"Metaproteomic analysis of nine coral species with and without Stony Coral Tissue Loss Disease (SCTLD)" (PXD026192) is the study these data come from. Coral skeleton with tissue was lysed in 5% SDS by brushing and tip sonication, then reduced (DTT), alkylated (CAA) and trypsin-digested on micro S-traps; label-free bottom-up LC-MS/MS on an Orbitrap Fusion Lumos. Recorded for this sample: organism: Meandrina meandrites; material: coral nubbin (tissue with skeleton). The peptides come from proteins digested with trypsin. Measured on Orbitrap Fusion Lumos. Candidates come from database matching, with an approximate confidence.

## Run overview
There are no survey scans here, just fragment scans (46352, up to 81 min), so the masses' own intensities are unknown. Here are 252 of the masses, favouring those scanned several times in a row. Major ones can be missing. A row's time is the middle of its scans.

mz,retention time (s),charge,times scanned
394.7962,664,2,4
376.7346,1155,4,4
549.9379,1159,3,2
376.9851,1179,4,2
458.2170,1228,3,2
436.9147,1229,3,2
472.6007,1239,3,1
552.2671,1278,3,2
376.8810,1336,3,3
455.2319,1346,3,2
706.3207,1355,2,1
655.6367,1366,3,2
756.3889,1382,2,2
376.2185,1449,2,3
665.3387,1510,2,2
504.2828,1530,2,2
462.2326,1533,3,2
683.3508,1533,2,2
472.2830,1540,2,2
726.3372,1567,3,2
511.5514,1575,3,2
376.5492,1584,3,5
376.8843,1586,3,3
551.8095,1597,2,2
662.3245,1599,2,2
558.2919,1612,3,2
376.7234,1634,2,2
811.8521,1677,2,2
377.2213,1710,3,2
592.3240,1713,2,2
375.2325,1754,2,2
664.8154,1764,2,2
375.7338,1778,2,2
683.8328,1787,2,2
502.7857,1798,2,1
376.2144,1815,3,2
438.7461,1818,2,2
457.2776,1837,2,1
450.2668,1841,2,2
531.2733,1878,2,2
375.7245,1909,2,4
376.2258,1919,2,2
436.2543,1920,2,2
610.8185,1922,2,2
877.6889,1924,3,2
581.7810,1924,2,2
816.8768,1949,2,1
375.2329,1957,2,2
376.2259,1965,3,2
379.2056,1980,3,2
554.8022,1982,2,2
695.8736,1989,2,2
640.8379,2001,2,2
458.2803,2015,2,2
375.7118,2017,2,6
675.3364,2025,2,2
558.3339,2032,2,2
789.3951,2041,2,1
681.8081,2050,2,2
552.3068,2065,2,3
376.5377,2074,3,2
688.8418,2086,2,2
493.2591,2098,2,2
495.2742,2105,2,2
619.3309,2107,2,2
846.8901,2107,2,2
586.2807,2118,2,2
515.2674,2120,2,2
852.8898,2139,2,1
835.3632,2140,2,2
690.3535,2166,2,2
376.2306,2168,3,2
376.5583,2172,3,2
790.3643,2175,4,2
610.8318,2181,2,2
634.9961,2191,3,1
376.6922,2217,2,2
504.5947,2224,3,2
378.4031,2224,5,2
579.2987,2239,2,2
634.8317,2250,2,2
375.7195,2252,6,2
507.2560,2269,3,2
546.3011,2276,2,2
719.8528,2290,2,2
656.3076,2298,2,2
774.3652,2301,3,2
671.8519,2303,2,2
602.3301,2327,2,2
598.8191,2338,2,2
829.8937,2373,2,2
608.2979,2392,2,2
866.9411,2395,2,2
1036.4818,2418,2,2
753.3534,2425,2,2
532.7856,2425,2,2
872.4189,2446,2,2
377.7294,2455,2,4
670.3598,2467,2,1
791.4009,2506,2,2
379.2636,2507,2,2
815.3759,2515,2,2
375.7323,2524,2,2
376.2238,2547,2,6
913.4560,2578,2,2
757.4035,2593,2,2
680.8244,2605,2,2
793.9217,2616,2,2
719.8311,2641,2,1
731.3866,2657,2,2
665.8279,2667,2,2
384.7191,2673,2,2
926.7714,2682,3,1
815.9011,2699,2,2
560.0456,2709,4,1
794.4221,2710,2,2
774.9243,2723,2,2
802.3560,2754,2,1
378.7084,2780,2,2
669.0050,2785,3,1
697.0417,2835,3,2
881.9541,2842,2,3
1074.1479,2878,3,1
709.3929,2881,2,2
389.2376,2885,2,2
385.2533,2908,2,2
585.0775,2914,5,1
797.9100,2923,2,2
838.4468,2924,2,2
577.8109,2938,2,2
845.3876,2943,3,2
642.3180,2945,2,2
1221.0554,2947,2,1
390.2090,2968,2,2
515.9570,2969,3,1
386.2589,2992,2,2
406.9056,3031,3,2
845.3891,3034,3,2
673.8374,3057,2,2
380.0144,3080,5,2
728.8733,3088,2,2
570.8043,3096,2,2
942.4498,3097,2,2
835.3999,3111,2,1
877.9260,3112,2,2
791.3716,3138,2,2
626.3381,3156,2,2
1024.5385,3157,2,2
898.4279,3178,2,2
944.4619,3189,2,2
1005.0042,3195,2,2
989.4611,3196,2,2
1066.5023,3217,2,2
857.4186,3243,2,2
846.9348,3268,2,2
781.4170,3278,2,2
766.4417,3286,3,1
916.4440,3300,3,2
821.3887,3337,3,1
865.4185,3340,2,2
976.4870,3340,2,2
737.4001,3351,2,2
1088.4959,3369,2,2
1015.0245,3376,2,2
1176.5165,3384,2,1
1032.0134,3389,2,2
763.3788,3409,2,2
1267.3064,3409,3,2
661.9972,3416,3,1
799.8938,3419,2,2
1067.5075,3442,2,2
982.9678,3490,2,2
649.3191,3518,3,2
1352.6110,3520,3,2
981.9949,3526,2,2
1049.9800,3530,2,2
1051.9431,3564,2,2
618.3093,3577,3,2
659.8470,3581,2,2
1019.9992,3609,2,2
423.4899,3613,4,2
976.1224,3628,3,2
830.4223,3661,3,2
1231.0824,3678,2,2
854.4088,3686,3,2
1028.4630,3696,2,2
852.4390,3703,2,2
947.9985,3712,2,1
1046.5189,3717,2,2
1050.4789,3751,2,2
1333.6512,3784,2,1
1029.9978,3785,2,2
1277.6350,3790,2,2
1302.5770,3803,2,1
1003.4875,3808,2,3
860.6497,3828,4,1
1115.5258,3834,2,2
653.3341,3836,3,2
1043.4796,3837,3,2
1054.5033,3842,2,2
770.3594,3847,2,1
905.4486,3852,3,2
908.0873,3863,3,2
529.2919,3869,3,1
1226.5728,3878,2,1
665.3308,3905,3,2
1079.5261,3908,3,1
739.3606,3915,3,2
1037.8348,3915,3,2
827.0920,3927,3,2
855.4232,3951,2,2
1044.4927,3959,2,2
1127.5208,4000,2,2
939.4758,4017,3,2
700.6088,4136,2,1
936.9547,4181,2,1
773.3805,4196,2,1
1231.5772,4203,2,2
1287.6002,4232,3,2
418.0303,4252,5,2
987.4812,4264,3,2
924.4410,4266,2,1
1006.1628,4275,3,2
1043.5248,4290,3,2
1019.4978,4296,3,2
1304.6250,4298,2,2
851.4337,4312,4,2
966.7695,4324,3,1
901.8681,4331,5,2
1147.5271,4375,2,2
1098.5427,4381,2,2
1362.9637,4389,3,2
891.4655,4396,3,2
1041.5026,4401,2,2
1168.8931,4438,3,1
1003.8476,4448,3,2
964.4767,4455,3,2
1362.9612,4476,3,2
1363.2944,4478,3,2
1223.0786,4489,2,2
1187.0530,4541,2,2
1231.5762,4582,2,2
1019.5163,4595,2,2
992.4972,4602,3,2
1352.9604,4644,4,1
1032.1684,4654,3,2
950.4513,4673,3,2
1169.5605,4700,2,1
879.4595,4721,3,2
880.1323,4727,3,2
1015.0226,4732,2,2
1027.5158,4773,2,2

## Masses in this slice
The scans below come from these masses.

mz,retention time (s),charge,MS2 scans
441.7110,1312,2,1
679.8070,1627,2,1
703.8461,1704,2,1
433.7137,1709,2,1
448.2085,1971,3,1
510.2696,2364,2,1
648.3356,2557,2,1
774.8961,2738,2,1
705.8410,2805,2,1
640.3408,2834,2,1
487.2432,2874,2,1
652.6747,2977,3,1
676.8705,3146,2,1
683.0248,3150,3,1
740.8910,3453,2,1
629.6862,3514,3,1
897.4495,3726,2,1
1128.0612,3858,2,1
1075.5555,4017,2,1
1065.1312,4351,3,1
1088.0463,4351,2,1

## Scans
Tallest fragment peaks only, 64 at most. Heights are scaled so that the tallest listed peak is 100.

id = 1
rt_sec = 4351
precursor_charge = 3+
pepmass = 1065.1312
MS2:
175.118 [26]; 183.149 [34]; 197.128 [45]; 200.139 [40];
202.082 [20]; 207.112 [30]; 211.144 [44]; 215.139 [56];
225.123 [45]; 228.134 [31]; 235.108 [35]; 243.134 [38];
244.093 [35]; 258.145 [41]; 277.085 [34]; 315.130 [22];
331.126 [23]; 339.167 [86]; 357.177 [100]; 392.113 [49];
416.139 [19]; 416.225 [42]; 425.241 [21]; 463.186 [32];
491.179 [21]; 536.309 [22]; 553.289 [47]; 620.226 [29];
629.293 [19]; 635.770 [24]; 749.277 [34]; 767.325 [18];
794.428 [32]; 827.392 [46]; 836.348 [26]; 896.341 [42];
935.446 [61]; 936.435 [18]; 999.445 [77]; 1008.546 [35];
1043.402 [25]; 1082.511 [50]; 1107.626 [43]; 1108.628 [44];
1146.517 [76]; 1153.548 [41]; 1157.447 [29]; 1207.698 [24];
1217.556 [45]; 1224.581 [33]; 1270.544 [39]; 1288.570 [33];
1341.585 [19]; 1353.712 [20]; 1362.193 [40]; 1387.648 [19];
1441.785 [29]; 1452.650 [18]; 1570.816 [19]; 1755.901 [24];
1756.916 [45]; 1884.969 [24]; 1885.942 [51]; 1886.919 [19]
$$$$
Proposed peptide: M[+15.9949]EDVEEFFNLASNEAYAAFGDGSM[+15.9949]FIEK 0.99
What each peak is: y2-H2O = 258.145 | b2 = 277.085 | internal NEA = 315.130 | internal SNE = 331.126 | b3 = 392.113 | a4 = 463.186 | b4 = 491.179 | y4 = 536.309 | b5 = 620.226 | b6 = 749.277 | y7 = 827.392 | b7 = 896.341 | y9-CH4SO = 935.446 | y9 = 999.445 | b8 = 1043.402 | y10-CH4SO = 1082.511 | y10 = 1146.517 | y11-CH4SO = 1153.548 | b9 = 1157.447 | y11 = 1217.556 | b10 = 1270.544 | y12 = 1288.570 | b11 = 1341.585 | y13-CH4SO = 1387.648

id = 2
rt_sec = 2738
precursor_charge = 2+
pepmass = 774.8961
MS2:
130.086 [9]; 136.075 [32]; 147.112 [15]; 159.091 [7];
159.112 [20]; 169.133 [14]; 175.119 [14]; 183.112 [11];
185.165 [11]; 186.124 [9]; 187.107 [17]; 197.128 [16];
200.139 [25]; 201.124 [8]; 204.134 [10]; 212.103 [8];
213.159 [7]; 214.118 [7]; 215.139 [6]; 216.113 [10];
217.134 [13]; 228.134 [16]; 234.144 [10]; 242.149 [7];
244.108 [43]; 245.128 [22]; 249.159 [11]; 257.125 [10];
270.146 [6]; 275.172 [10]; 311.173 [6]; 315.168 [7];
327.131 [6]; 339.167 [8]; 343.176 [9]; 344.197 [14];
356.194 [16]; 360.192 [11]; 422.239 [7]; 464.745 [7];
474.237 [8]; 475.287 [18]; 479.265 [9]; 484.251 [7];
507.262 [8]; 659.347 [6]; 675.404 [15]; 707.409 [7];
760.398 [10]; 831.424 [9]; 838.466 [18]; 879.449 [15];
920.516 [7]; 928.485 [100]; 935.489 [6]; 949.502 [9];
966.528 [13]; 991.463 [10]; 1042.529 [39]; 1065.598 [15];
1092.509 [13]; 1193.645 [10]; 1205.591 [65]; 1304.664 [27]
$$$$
Proposed peptide: FPVYNPATGQEIGR 0.99
What each peak is: Y immonium = 136.075 | y1 = 175.119 | a2 = 217.134 | b2 = 245.128 | internal PAT = 270.146 | b3 = 344.197 | internal PVY = 360.192 | y9^2+ = 464.745 | internal PVYN = 474.237 | a4 = 479.265 | b4 = 507.262 | y6 = 659.347 | y7 = 760.398 | y8 = 831.424 | y9 = 928.485 | y10 = 1042.529 | y11 = 1205.591 | y12 = 1304.664

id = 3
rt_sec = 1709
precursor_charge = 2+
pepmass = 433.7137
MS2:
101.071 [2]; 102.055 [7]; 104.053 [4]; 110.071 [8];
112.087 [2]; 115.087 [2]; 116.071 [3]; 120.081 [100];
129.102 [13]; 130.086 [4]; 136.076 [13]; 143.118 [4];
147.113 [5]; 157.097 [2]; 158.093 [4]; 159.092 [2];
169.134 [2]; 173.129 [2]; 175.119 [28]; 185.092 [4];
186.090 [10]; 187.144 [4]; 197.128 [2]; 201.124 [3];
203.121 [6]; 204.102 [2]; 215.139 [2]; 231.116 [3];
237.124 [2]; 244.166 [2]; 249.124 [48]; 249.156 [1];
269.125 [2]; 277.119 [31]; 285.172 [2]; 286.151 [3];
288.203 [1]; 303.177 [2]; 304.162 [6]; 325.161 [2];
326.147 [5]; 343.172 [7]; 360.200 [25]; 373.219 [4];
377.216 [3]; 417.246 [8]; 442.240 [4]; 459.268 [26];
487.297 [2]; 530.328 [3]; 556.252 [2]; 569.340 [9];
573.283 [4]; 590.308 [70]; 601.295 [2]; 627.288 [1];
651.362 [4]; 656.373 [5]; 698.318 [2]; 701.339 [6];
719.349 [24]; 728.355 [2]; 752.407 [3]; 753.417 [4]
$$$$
Proposed peptide: FEMVGQR 0.99
What each peak is: Q immonium = 101.071 | E immonium = 102.055 | M immonium = 104.053 | R-NH3 immonium = 112.087 | F immonium = 120.081 | internal VG-CO = 129.102 | internal VG = 157.097 | y1-NH3 = 158.093 | y1 = 175.119 | internal MV-CO = 203.121 | internal MV = 231.116 | a2 = 249.124 | b2 = 277.119 | y2-NH3 = 286.151 | y2 = 303.177 | y3-NH3 = 343.172 | y3 = 360.200 | y4-NH3 = 442.240 | y4 = 459.268 | y5-NH3 = 573.283 | y5 = 590.308 | y6-H2O = 701.339 | y6 = 719.349

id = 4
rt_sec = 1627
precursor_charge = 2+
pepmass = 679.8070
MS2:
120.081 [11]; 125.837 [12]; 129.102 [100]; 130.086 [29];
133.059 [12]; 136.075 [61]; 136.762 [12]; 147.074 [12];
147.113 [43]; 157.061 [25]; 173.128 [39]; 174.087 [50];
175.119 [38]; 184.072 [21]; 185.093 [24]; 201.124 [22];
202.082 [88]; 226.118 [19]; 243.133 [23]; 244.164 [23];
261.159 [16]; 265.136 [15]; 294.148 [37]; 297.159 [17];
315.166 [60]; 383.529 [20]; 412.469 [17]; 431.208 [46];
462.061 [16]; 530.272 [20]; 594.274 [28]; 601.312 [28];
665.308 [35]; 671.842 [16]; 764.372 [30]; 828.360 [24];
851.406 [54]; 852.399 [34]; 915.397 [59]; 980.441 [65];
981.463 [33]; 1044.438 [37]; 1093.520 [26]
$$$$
Proposed peptide: NSLESYAYHM[+15.9949]K 0.99
What each peak is: y1-H2O = 129.102 | y1-NH3 = 130.086 | Y immonium = 136.075 | y1 = 147.113 | internal SL-CO = 173.128 | a2 = 174.087 | b2-H2O = 184.072 | internal SL = 201.124 | b2 = 202.082 | internal LE = 243.133 | y2 = 294.148 | b3-H2O = 297.159 | b3 = 315.166 | y3 = 431.208 | y4-CH4SO = 530.272 | y4 = 594.274 | y5-CH4SO = 601.312 | y5 = 665.308 | y6-CH4SO = 764.372 | y6 = 828.360 | y7-CH4SO = 851.406 | y7 = 915.397 | y8-CH4SO = 980.441 | y8 = 1044.438

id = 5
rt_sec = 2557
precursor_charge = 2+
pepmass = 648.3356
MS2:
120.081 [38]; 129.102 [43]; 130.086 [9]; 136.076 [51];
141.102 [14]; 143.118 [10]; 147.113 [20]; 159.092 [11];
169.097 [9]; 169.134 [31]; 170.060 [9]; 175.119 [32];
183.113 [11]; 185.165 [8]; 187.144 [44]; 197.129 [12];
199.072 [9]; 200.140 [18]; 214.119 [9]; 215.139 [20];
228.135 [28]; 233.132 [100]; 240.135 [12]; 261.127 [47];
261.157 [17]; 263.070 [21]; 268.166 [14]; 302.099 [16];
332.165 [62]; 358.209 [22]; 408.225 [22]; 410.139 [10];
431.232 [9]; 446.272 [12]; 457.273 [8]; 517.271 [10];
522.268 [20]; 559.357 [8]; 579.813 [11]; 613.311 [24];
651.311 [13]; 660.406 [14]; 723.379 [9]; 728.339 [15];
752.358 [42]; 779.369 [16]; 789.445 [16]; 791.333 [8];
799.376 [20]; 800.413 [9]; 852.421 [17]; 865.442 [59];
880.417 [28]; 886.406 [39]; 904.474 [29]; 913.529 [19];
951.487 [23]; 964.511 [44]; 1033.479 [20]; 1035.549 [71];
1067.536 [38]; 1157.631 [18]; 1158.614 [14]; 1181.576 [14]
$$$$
Proposed peptide: M[+15.9949]IAVLTENFGGK 0.99
What each peak is: F immonium = 120.081 | y1-H2O = 129.102 | y1-NH3 = 130.086 | y1 = 147.113 | b2-CH4SO = 197.129 | a2 = 233.132 | b2 = 261.127 | y3 = 261.157 | b3-CH4SO = 268.166 | b3 = 332.165 | y4 = 408.225 | b4 = 431.232 | y5 = 522.268 | y6 = 651.311 | y7 = 752.358 | y8 = 865.442 | y9 = 964.511 | y10 = 1035.549

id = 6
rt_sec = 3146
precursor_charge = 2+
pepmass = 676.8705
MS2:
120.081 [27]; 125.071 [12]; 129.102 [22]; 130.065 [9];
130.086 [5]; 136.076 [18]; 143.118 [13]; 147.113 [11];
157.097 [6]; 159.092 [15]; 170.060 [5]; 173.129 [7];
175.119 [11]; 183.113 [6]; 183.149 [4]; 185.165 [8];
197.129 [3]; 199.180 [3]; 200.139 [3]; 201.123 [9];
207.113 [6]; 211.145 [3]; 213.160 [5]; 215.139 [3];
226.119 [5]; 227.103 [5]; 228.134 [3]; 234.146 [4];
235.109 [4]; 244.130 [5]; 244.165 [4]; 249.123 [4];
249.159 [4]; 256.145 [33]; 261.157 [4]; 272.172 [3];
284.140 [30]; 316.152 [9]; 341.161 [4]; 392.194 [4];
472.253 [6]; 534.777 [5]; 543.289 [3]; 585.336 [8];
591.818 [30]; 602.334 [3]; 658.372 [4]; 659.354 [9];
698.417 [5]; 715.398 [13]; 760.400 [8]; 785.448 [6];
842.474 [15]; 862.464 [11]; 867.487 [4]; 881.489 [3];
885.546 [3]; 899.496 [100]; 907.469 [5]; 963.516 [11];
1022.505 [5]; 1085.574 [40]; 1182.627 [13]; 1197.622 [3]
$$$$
Proposed peptide: GIPWGGSLLRPEA 0.99
What each peak is: a2 = 143.118 | W immonium = 159.092 | internal SL-CO = 173.129 | internal SL-H2O = 183.113 | internal IP-CO = 183.149 | internal SL = 201.123 | internal IP = 211.145 | internal PE = 227.103 | internal PW-CO = 256.145 | internal PW = 284.140 | y3 = 316.152 | internal PWG = 341.161 | y4 = 472.253 | y10-NH3^2+ = 534.777 | y10^2+ = 543.289 | y5 = 585.336 | y11^2+ = 591.818 | y6 = 698.417 | y7 = 785.448 | y8 = 842.474 | b9 = 881.489 | y9 = 899.496 | y10 = 1085.574 | y11 = 1182.627

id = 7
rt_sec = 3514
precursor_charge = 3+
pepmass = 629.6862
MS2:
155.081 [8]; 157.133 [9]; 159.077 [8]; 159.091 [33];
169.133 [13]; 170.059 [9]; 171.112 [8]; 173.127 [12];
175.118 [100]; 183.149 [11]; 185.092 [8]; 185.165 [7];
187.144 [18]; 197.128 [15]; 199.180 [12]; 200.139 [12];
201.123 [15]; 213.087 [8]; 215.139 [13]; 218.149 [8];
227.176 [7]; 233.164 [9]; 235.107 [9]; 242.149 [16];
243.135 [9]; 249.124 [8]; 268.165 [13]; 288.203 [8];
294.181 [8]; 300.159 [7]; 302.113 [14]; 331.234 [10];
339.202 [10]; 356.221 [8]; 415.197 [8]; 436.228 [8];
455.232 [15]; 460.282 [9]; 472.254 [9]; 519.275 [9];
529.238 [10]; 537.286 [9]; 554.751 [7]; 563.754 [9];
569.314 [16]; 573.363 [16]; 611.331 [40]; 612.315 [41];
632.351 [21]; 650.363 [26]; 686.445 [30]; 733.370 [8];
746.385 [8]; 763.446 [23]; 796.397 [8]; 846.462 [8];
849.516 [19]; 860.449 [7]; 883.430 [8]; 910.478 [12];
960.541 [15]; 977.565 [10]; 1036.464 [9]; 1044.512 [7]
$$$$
Proposed peptide: VAHQTIIM[+15.9949]QYILELAK 0.99
What each peak is: b2 = 171.112 | y2-H2O = 200.139 | y2-NH3 = 201.123 | y2 = 218.149 | y3 = 331.234 | internal ILE = 356.221 | b4 = 436.228 | y4 = 460.282 | b5-H2O = 519.275 | b5 = 537.286 | y5 = 573.363 | b6-H2O = 632.351 | b6 = 650.363 | y6 = 686.445 | b7 = 763.446 | y7 = 849.516 | b8 = 910.478 | y8-NH3 = 960.541 | y8 = 977.565

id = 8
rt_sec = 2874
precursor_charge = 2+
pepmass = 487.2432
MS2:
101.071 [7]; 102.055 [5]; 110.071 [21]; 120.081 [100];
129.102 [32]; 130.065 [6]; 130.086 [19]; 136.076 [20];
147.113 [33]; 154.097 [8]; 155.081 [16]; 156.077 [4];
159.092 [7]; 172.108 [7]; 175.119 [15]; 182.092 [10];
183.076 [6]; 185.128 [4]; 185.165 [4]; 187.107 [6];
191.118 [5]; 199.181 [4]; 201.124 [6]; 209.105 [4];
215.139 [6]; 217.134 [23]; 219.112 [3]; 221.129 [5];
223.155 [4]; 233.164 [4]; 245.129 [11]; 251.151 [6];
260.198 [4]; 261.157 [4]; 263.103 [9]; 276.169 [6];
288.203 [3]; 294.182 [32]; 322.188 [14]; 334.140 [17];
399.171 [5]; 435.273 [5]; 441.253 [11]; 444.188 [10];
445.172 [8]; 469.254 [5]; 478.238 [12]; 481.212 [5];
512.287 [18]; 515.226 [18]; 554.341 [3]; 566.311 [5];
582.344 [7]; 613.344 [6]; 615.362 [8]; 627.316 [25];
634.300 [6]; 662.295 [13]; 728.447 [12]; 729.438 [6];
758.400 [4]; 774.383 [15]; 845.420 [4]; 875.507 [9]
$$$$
Proposed peptide: QAFDAFFK 0.99
What each peak is: a1 = 101.071 | F immonium = 120.081 | y1-H2O = 129.102 | y1-NH3 = 130.086 | y1 = 147.113 | a2 = 172.108 | b2-H2O = 182.092 | b2-NH3 = 183.076 | internal AF-CO = 191.118 | internal AF = 219.112 | internal FD = 263.103 | y2-H2O = 276.169 | y2 = 294.182 | internal AFD = 334.140 | y3 = 441.253 | b4-H2O = 444.188 | b4-NH3 = 445.172 | prec-H2O^2+ = 478.238 | internal FDAF = 481.212 | y4 = 512.287 | b5-H2O = 515.226 | y5 = 627.316 | b6-H2O = 662.295 | y6 = 774.383 | y7 = 845.420

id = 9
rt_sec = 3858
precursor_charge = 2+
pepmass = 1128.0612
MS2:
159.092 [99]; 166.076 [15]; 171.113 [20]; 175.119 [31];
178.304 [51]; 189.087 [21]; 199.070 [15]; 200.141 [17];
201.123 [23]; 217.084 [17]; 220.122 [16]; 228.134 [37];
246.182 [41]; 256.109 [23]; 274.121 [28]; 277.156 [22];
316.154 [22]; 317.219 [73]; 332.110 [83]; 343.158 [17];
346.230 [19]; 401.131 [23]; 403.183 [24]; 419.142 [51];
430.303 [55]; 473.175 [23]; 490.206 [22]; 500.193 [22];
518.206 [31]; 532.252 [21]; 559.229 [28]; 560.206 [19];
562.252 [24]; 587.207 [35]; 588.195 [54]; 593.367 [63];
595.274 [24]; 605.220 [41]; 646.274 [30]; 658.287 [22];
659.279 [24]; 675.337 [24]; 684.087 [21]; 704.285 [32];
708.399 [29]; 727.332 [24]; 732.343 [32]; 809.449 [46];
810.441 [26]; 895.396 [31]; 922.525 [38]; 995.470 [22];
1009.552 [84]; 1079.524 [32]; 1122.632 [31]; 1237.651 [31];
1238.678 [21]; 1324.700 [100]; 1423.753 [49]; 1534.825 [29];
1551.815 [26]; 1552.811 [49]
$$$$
Proposed peptide: WSTDDVQVSDISLTDYIAVK 0.99
What each peak is: W immonium = 159.092 | internal AV = 171.113 | internal ST = 189.087 | internal TD-H2O = 199.070 | internal VQ-CO = 200.141 | internal IS = 201.123 | internal TD = 217.084 | internal VQ = 228.134 | y2 = 246.182 | b2-H2O = 256.109 | b2 = 274.121 | internal YI = 277.156 | y3 = 317.219 | internal TDD = 332.110 | internal DVQ = 343.158 | internal SDIS = 403.183 | internal STDD = 419.142 | y4 = 430.303 | b5-H2O = 587.207 | y5 = 593.367 | b5 = 605.220 | b6 = 704.285 | y6 = 708.399 | y7 = 809.449 | y8 = 922.525 | y9 = 1009.552 | y10 = 1122.632 | y11 = 1237.651 | y12 = 1324.700 | y13 = 1423.753 | y14-NH3 = 1534.825 | y14 = 1551.815 | y14 13C = 1552.811

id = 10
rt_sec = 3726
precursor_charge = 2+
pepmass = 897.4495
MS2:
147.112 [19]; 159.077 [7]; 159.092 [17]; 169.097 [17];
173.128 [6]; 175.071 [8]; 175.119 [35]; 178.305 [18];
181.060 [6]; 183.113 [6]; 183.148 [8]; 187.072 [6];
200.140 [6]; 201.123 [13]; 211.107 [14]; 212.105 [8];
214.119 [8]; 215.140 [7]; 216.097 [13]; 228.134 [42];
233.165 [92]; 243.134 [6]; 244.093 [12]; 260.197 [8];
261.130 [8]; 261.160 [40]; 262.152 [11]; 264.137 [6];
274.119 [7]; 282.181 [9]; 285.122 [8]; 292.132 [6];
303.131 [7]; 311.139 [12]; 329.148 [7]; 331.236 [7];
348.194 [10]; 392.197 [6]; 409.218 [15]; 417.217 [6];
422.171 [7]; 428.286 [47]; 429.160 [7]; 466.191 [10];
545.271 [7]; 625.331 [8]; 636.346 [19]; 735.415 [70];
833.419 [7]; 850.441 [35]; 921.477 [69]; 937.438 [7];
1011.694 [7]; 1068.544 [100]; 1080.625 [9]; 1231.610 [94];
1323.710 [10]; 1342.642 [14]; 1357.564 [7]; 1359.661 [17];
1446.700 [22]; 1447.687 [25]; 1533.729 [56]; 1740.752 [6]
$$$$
Proposed peptide: FISSQYFADVNLFSR 0.99
What each peak is: internal AD-CO = 159.077 | internal IS-CO = 173.128 | internal SS = 175.071 | y1 = 175.119 | internal IS-H2O = 183.113 | internal AD = 187.072 | internal NL-CO = 200.140 | internal IS = 201.123 | internal VN = 214.119 | internal SQ = 216.097 | internal NL = 228.134 | a2 = 233.165 | b2 = 261.160 | y2 = 262.152 | internal SSQ = 303.131 | internal YF = 311.139 | b3 = 348.194 | y3 = 409.218 | b4-H2O = 417.217 | internal SSQY = 466.191 | b5-H2O = 545.271 | y5 = 636.346 | y6 = 735.415 | y7-NH3 = 833.419 | y7 = 850.441 | y8 = 921.477 | y9 = 1068.544 | y10 = 1231.610 | y11-NH3 = 1342.642 | y11 = 1359.661 | y12 = 1446.700 | y13 = 1533.729

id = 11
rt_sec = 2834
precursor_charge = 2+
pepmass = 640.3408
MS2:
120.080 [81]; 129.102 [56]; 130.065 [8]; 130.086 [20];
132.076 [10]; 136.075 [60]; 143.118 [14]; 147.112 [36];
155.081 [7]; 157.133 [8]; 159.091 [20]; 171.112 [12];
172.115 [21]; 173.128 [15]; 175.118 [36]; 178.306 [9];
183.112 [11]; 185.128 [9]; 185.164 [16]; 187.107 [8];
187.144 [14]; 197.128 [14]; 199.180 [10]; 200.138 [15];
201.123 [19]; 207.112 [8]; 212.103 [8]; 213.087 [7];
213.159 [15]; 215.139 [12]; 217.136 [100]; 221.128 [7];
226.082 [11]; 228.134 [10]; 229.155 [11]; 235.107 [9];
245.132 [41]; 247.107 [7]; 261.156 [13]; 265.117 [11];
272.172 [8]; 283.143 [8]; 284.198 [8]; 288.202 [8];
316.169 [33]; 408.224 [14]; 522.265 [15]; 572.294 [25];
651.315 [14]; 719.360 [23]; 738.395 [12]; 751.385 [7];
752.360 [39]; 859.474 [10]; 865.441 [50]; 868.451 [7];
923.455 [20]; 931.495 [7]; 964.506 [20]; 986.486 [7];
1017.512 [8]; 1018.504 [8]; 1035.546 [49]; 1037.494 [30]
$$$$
Compared with scan 5, this peptide measures about 15.99 Da lighter. Recurring here: scan 5's y3, y4, y5, y6, y7, y8, y9 and y10. Moved by the same mass: that scan's b2 to 245.132, b3 to 316.169.
Proposed peptide: MIAVLTENFGGK 0.99
What each peak is: F immonium = 120.080 | y1-H2O = 129.102 | y1-NH3 = 130.086 | internal AV-CO = 143.118 | y1 = 147.112 | internal IA-CO = 157.133 | internal AV = 171.112 | internal IA = 185.128 | internal VL-CO = 185.164 | y2-NH3 = 187.107 | internal LT-CO = 187.144 | internal LT-H2O = 197.128 | internal VL = 213.159 | internal LT = 215.139 | a2 = 217.136 | b2 = 245.132 | y3 = 261.156 | internal IAV = 284.198 | b3 = 316.169 | y4 = 408.224 | y5 = 522.265 | y6 = 651.315 | y7 = 752.360 | y8 = 865.441 | y9 = 964.506 | y10-NH3 = 1018.504 | y10 = 1035.546

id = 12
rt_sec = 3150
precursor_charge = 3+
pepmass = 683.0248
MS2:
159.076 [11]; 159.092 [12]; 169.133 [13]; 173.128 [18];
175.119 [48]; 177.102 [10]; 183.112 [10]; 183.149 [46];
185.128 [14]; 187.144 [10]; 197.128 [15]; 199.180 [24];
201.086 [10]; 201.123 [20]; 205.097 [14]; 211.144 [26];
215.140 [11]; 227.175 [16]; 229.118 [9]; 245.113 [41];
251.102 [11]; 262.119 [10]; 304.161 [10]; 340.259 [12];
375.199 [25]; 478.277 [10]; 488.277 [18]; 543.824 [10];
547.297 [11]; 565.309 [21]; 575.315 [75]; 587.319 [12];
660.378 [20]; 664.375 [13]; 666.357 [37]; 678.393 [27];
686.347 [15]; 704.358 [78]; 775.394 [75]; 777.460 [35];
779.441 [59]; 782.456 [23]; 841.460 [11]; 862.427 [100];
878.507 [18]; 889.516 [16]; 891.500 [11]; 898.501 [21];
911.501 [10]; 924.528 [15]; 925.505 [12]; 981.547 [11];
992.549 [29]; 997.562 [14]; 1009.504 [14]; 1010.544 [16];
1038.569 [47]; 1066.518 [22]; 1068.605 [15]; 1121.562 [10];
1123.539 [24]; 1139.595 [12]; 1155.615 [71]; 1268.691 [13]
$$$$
Proposed peptide: IGAVHSIVFGGFSAESLAER 0.98
What each peak is: internal SA = 159.076 | internal SI-CO = 173.128 | y1 = 175.119 | internal FG-CO = 177.102 | internal SI-H2O = 183.112 | internal LA = 185.128 | internal AE = 201.086 | internal SI = 201.123 | internal FG = 205.097 | internal FGG = 262.119 | y2 = 304.161 | y3 = 375.199 | b5 = 478.277 | y4 = 488.277 | b6-H2O = 547.297 | b6 = 565.309 | y5 = 575.315 | b7-H2O = 660.378 | b7 = 678.393 | y6-H2O = 686.347 | y6 = 704.358 | y7 = 775.394 | b8 = 777.460 | y8 = 862.427 | b9 = 924.528 | b10 = 981.547 | y9 = 1009.504 | b11 = 1038.569 | y10 = 1066.518 | y11 = 1123.539

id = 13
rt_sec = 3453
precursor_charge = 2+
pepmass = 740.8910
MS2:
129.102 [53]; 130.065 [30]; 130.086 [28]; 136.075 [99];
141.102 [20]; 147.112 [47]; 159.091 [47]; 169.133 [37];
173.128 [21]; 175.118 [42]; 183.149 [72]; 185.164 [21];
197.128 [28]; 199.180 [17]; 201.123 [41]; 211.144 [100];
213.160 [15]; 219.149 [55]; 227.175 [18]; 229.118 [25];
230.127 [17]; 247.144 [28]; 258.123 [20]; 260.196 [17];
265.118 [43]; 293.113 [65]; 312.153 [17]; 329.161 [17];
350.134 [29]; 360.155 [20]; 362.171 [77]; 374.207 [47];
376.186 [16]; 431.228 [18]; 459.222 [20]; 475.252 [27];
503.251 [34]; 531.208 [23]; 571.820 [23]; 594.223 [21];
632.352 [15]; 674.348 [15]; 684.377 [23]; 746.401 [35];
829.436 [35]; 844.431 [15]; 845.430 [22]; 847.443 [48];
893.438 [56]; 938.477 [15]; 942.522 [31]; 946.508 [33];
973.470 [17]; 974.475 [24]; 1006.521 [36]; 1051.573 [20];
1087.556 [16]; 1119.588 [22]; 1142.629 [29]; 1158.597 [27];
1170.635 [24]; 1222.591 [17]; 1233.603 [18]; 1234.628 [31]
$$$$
Proposed peptide: VFDLLM[+15.9949]NGSDLIK 0.99
What each peak is: y1-H2O = 129.102 | y1-NH3 = 130.086 | y1 = 147.112 | a2 = 219.149 | b2 = 247.144 | y2 = 260.196 | b3 = 362.171 | internal LLM[+15.9949] = 374.207 | internal FDL = 376.186 | b4 = 475.252 | y6 = 632.352 | y7 = 746.401 | y8-CH4SO = 829.436 | y8 = 893.438 | y9-CH4SO = 942.522 | y9 = 1006.521 | y10 = 1119.588 | y11-CH4SO = 1170.635 | y11 = 1234.628

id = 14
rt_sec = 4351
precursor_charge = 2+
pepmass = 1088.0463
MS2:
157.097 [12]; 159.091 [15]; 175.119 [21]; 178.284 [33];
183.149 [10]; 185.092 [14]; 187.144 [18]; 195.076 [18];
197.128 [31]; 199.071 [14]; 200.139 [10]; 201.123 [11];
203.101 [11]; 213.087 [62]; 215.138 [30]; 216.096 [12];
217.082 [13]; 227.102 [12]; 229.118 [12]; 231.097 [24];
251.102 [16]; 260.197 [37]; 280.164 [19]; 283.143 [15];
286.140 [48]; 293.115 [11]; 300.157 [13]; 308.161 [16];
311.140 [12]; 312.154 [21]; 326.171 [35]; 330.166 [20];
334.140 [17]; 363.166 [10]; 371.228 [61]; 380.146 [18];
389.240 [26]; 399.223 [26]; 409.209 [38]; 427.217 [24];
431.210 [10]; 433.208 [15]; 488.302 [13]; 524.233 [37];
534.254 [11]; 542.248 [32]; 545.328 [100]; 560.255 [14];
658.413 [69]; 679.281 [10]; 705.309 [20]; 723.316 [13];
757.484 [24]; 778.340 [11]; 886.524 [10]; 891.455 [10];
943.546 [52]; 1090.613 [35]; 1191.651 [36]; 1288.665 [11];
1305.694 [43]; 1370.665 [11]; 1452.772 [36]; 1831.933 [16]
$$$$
Proposed peptide: no peptide assigned

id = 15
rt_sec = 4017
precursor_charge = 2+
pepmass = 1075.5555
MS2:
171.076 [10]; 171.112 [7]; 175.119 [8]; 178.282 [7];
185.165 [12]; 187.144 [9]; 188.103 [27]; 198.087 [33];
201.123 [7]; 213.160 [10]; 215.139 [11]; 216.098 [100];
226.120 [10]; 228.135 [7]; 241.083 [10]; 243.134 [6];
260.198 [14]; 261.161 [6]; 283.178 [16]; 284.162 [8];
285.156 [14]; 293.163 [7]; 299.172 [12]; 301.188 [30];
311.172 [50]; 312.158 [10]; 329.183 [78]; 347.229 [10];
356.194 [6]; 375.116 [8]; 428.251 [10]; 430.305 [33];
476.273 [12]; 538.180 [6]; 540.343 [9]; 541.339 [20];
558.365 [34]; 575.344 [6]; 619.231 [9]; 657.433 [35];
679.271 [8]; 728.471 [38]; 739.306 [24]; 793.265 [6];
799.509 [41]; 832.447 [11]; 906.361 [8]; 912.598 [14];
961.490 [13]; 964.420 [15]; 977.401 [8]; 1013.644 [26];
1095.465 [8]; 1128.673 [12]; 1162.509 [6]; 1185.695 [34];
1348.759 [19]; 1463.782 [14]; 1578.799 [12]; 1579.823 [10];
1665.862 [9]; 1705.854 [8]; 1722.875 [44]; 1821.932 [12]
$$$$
Proposed peptide: NTLVGSDDYGDTLAAVQGLLK 0.99
What each peak is: internal AV = 171.112 | internal LV-CO = 185.165 | internal TL-CO = 187.144 | a2 = 188.103 | b2-H2O = 198.087 | internal LV = 213.160 | internal TL = 215.139 | b2 = 216.098 | internal VQ = 228.135 | y2 = 260.198 | internal VQG = 285.156 | internal AVQ = 299.172 | a3 = 301.188 | b3-H2O = 311.172 | b3-NH3 = 312.158 | b3 = 329.183 | internal AVQG = 356.194 | internal GSDD = 375.116 | b4 = 428.251 | y4 = 430.305 | y5-NH3 = 541.339 | y5 = 558.365 | y6 = 657.433 | y7 = 728.471 | y8 = 799.509 | y9 = 912.598 | y10 = 1013.644 | y11 = 1128.673 | y12 = 1185.695 | y13 = 1348.759 | y14 = 1463.782 | y15 = 1578.799 | y16 = 1665.862 | y17-NH3 = 1705.854 | y17 = 1722.875 | y18 = 1821.932

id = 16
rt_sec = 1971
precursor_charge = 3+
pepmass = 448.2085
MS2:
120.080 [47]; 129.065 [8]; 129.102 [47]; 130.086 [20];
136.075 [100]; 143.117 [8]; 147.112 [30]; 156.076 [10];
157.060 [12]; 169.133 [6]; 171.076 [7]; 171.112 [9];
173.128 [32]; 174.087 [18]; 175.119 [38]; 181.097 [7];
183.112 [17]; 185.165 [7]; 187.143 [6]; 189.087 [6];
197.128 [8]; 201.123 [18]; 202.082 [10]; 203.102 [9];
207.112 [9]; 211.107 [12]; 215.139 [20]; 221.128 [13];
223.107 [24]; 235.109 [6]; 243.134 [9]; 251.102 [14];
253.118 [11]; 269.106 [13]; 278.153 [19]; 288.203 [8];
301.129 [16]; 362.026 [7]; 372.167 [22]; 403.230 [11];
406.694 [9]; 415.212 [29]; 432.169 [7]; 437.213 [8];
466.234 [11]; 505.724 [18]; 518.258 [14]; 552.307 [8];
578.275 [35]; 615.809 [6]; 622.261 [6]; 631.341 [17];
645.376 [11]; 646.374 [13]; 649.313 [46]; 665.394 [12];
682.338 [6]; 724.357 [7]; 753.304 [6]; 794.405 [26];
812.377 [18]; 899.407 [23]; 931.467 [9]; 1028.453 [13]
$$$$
Against scan 4, this peptide measures about 16.00 Da lighter. Recurring here: scan 4's b2 and y1. Shifted by that mass: that scan's y2 to 278.153, y3 to 415.212, y4 to 578.275, y5 to 649.313, y6 to 812.377.
Proposed peptide: NSLESYAYHMK 0.99
What each peak is: y1-H2O = 129.102 | y1-NH3 = 130.086 | Y immonium = 136.075 | y1 = 147.112 | a2 = 174.087 | b2 = 202.082 | y2 = 278.153 | internal AYH = 372.167 | y6^2+ = 406.694 | y3 = 415.212 | internal YHM = 432.169 | y8-H2O^2+ = 505.724 | y4 = 578.275 | y5 = 649.313 | y6 = 812.377 | y7 = 899.407 | y8 = 1028.453

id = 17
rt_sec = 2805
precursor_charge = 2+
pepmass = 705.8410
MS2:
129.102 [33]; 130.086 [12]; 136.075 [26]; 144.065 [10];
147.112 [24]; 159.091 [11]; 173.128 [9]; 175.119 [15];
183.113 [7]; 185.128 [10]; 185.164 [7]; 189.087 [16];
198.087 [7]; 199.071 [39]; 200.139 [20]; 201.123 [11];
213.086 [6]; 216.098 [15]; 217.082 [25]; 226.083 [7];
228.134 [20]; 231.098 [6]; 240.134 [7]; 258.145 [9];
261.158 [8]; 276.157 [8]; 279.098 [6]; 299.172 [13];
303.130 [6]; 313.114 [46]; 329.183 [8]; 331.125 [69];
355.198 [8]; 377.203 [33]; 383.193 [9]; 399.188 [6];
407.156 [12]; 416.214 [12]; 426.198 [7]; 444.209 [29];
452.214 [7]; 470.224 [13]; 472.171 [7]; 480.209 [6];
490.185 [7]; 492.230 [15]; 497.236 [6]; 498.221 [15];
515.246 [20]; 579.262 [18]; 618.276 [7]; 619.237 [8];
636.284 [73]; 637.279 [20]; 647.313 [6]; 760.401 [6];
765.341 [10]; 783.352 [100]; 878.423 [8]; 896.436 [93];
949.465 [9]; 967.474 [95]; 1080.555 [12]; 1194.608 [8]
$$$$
Proposed peptide: not identified

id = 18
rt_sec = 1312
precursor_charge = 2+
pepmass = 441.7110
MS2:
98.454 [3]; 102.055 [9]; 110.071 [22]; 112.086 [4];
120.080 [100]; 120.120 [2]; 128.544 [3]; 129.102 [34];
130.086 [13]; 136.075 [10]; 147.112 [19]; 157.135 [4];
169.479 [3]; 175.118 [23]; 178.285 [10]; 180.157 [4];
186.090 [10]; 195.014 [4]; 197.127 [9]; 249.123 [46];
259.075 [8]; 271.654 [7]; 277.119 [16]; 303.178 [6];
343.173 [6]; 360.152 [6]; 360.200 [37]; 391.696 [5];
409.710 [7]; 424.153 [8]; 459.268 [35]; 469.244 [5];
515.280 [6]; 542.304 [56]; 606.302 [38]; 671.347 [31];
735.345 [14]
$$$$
Relative to scan 3, this peptide measures about 15.99 Da heavier. The peaks in common include scan 3's b2, y1, y2, y3 and y4. Moved by the same mass: scan 3's y5 to 606.302, y6 to 735.345.
Proposed peptide: FEM[+15.9949]VGQR 0.99
What each peak is: E immonium = 102.055 | R-NH3 immonium = 112.086 | F immonium = 120.080 | y1 = 175.118 | a2 = 249.123 | b2 = 277.119 | y2 = 303.178 | y3-NH3 = 343.173 | y3 = 360.200 | prec-CH4SO^2+ = 409.710 | b3 = 424.153 | y4 = 459.268 | y5-CH4SO = 542.304 | y5 = 606.302 | y6-CH4SO = 671.347 | y6 = 735.345

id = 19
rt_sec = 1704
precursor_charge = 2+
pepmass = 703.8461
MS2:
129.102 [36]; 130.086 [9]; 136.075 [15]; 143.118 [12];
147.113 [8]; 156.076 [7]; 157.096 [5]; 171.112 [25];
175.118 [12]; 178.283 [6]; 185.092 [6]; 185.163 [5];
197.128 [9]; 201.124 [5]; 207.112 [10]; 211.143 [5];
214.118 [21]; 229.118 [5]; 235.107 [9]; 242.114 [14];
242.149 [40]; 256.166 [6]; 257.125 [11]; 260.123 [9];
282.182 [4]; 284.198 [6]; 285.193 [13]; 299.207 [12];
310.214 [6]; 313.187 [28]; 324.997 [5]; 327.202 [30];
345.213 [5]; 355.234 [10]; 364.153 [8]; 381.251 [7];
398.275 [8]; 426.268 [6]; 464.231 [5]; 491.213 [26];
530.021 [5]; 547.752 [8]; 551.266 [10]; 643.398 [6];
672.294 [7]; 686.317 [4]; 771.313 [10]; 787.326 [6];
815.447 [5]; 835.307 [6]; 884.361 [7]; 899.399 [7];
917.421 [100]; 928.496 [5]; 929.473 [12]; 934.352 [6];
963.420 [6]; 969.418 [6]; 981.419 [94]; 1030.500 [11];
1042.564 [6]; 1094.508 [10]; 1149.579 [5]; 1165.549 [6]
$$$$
Proposed peptide: not identified

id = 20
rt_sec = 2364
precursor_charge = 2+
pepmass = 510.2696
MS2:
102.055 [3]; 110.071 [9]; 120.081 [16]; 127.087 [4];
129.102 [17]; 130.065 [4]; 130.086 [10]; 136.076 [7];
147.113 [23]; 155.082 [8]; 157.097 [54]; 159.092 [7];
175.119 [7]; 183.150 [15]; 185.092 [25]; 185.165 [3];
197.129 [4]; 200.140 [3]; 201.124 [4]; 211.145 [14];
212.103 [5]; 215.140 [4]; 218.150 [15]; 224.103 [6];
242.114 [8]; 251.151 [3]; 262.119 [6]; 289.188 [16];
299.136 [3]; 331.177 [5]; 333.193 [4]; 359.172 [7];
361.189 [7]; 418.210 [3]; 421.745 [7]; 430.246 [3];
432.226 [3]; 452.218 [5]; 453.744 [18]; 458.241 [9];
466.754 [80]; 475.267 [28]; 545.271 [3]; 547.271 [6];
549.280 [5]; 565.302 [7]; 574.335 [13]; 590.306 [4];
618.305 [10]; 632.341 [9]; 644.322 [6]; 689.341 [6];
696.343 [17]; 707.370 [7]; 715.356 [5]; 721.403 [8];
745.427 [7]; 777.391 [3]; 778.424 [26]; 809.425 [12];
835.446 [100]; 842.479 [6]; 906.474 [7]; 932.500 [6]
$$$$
Proposed peptide: SPGGFVWAAK 0.99
What each peak is: F immonium = 120.081 | internal PG-CO = 127.087 | y1-H2O = 129.102 | y1-NH3 = 130.086 | y1 = 147.113 | internal PG = 155.082 | a2 = 157.097 | W immonium = 159.092 | b2 = 185.092 | y2-H2O = 200.140 | y2-NH3 = 201.124 | internal PGG = 212.103 | y2 = 218.150 | b3-H2O = 224.103 | b3 = 242.114 | internal GGF = 262.119 | y3 = 289.188 | b4 = 299.136 | internal PGGF = 359.172 | internal GGFV = 361.189 | y4-NH3 = 458.241 | y9^2+ = 466.754 | y4 = 475.267 | b6 = 545.271 | y5 = 574.335 | internal PGGFVW = 644.322 | y6 = 721.403 | y7 = 778.424 | y8 = 835.446 | y9 = 932.500

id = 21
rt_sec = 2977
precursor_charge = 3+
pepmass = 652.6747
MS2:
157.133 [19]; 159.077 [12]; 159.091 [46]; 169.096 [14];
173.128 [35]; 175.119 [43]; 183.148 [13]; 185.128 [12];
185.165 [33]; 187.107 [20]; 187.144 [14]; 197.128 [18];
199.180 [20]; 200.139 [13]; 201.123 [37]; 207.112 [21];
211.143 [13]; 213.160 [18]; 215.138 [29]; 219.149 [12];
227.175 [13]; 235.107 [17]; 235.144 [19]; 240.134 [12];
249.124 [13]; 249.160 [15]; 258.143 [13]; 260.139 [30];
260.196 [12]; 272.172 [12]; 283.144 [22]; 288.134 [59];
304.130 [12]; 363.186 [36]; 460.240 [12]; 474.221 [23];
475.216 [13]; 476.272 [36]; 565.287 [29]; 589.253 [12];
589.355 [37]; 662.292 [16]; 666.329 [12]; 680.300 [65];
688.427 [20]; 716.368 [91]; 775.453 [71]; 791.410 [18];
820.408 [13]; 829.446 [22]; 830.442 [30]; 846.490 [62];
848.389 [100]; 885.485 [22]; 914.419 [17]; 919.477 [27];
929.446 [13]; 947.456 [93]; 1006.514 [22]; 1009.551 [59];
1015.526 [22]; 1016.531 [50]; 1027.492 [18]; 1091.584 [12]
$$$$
Proposed peptide: LADHQDPAVYASVILSEK 0.99
What each peak is: a2 = 157.133 | b2 = 185.128 | y2-H2O = 258.143 | b5^2+ = 283.144 | y3 = 363.186 | y4 = 476.272 | y5 = 589.355 | b6-H2O = 662.292 | b6 = 680.300 | y6 = 688.427 | y7 = 775.453 | y15-NH3^2+ = 820.408 | y8 = 846.490 | b8 = 848.389 | b9-H2O = 929.446 | b9 = 947.456 | y9 = 1009.551 | y10-NH3 = 1091.584

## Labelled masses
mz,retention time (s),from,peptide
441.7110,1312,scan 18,FEM[+15.9949]VGQR
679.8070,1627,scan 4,NSLESYAYHM[+15.9949]K
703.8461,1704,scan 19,unknown
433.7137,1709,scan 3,FEMVGQR
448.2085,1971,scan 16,NSLESYAYHMK
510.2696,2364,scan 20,SPGGFVWAAK
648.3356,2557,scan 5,M[+15.9949]IAVLTENFGGK
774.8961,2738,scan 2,FPVYNPATGQEIGR
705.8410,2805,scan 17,unknown
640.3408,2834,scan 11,MIAVLTENFGGK
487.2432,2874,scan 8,QAFDAFFK
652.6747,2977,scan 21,LADHQDPAVYASVILSEK
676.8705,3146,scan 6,GIPWGGSLLRPEA
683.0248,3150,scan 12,IGAVHSIVFGGFSAESLAER
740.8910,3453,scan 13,VFDLLM[+15.9949]NGSDLIK
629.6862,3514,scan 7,VAHQTIIM[+15.9949]QYILELAK
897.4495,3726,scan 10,FISSQYFADVNLFSR
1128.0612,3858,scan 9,WSTDDVQVSDISLTDYIAVK
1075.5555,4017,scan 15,NTLVGSDDYGDTLAAVQGLLK
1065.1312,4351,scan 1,M[+15.9949]EDVEEFFNLASNEAYAAFGDGSM[+15.9949]FIEK
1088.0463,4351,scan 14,unknown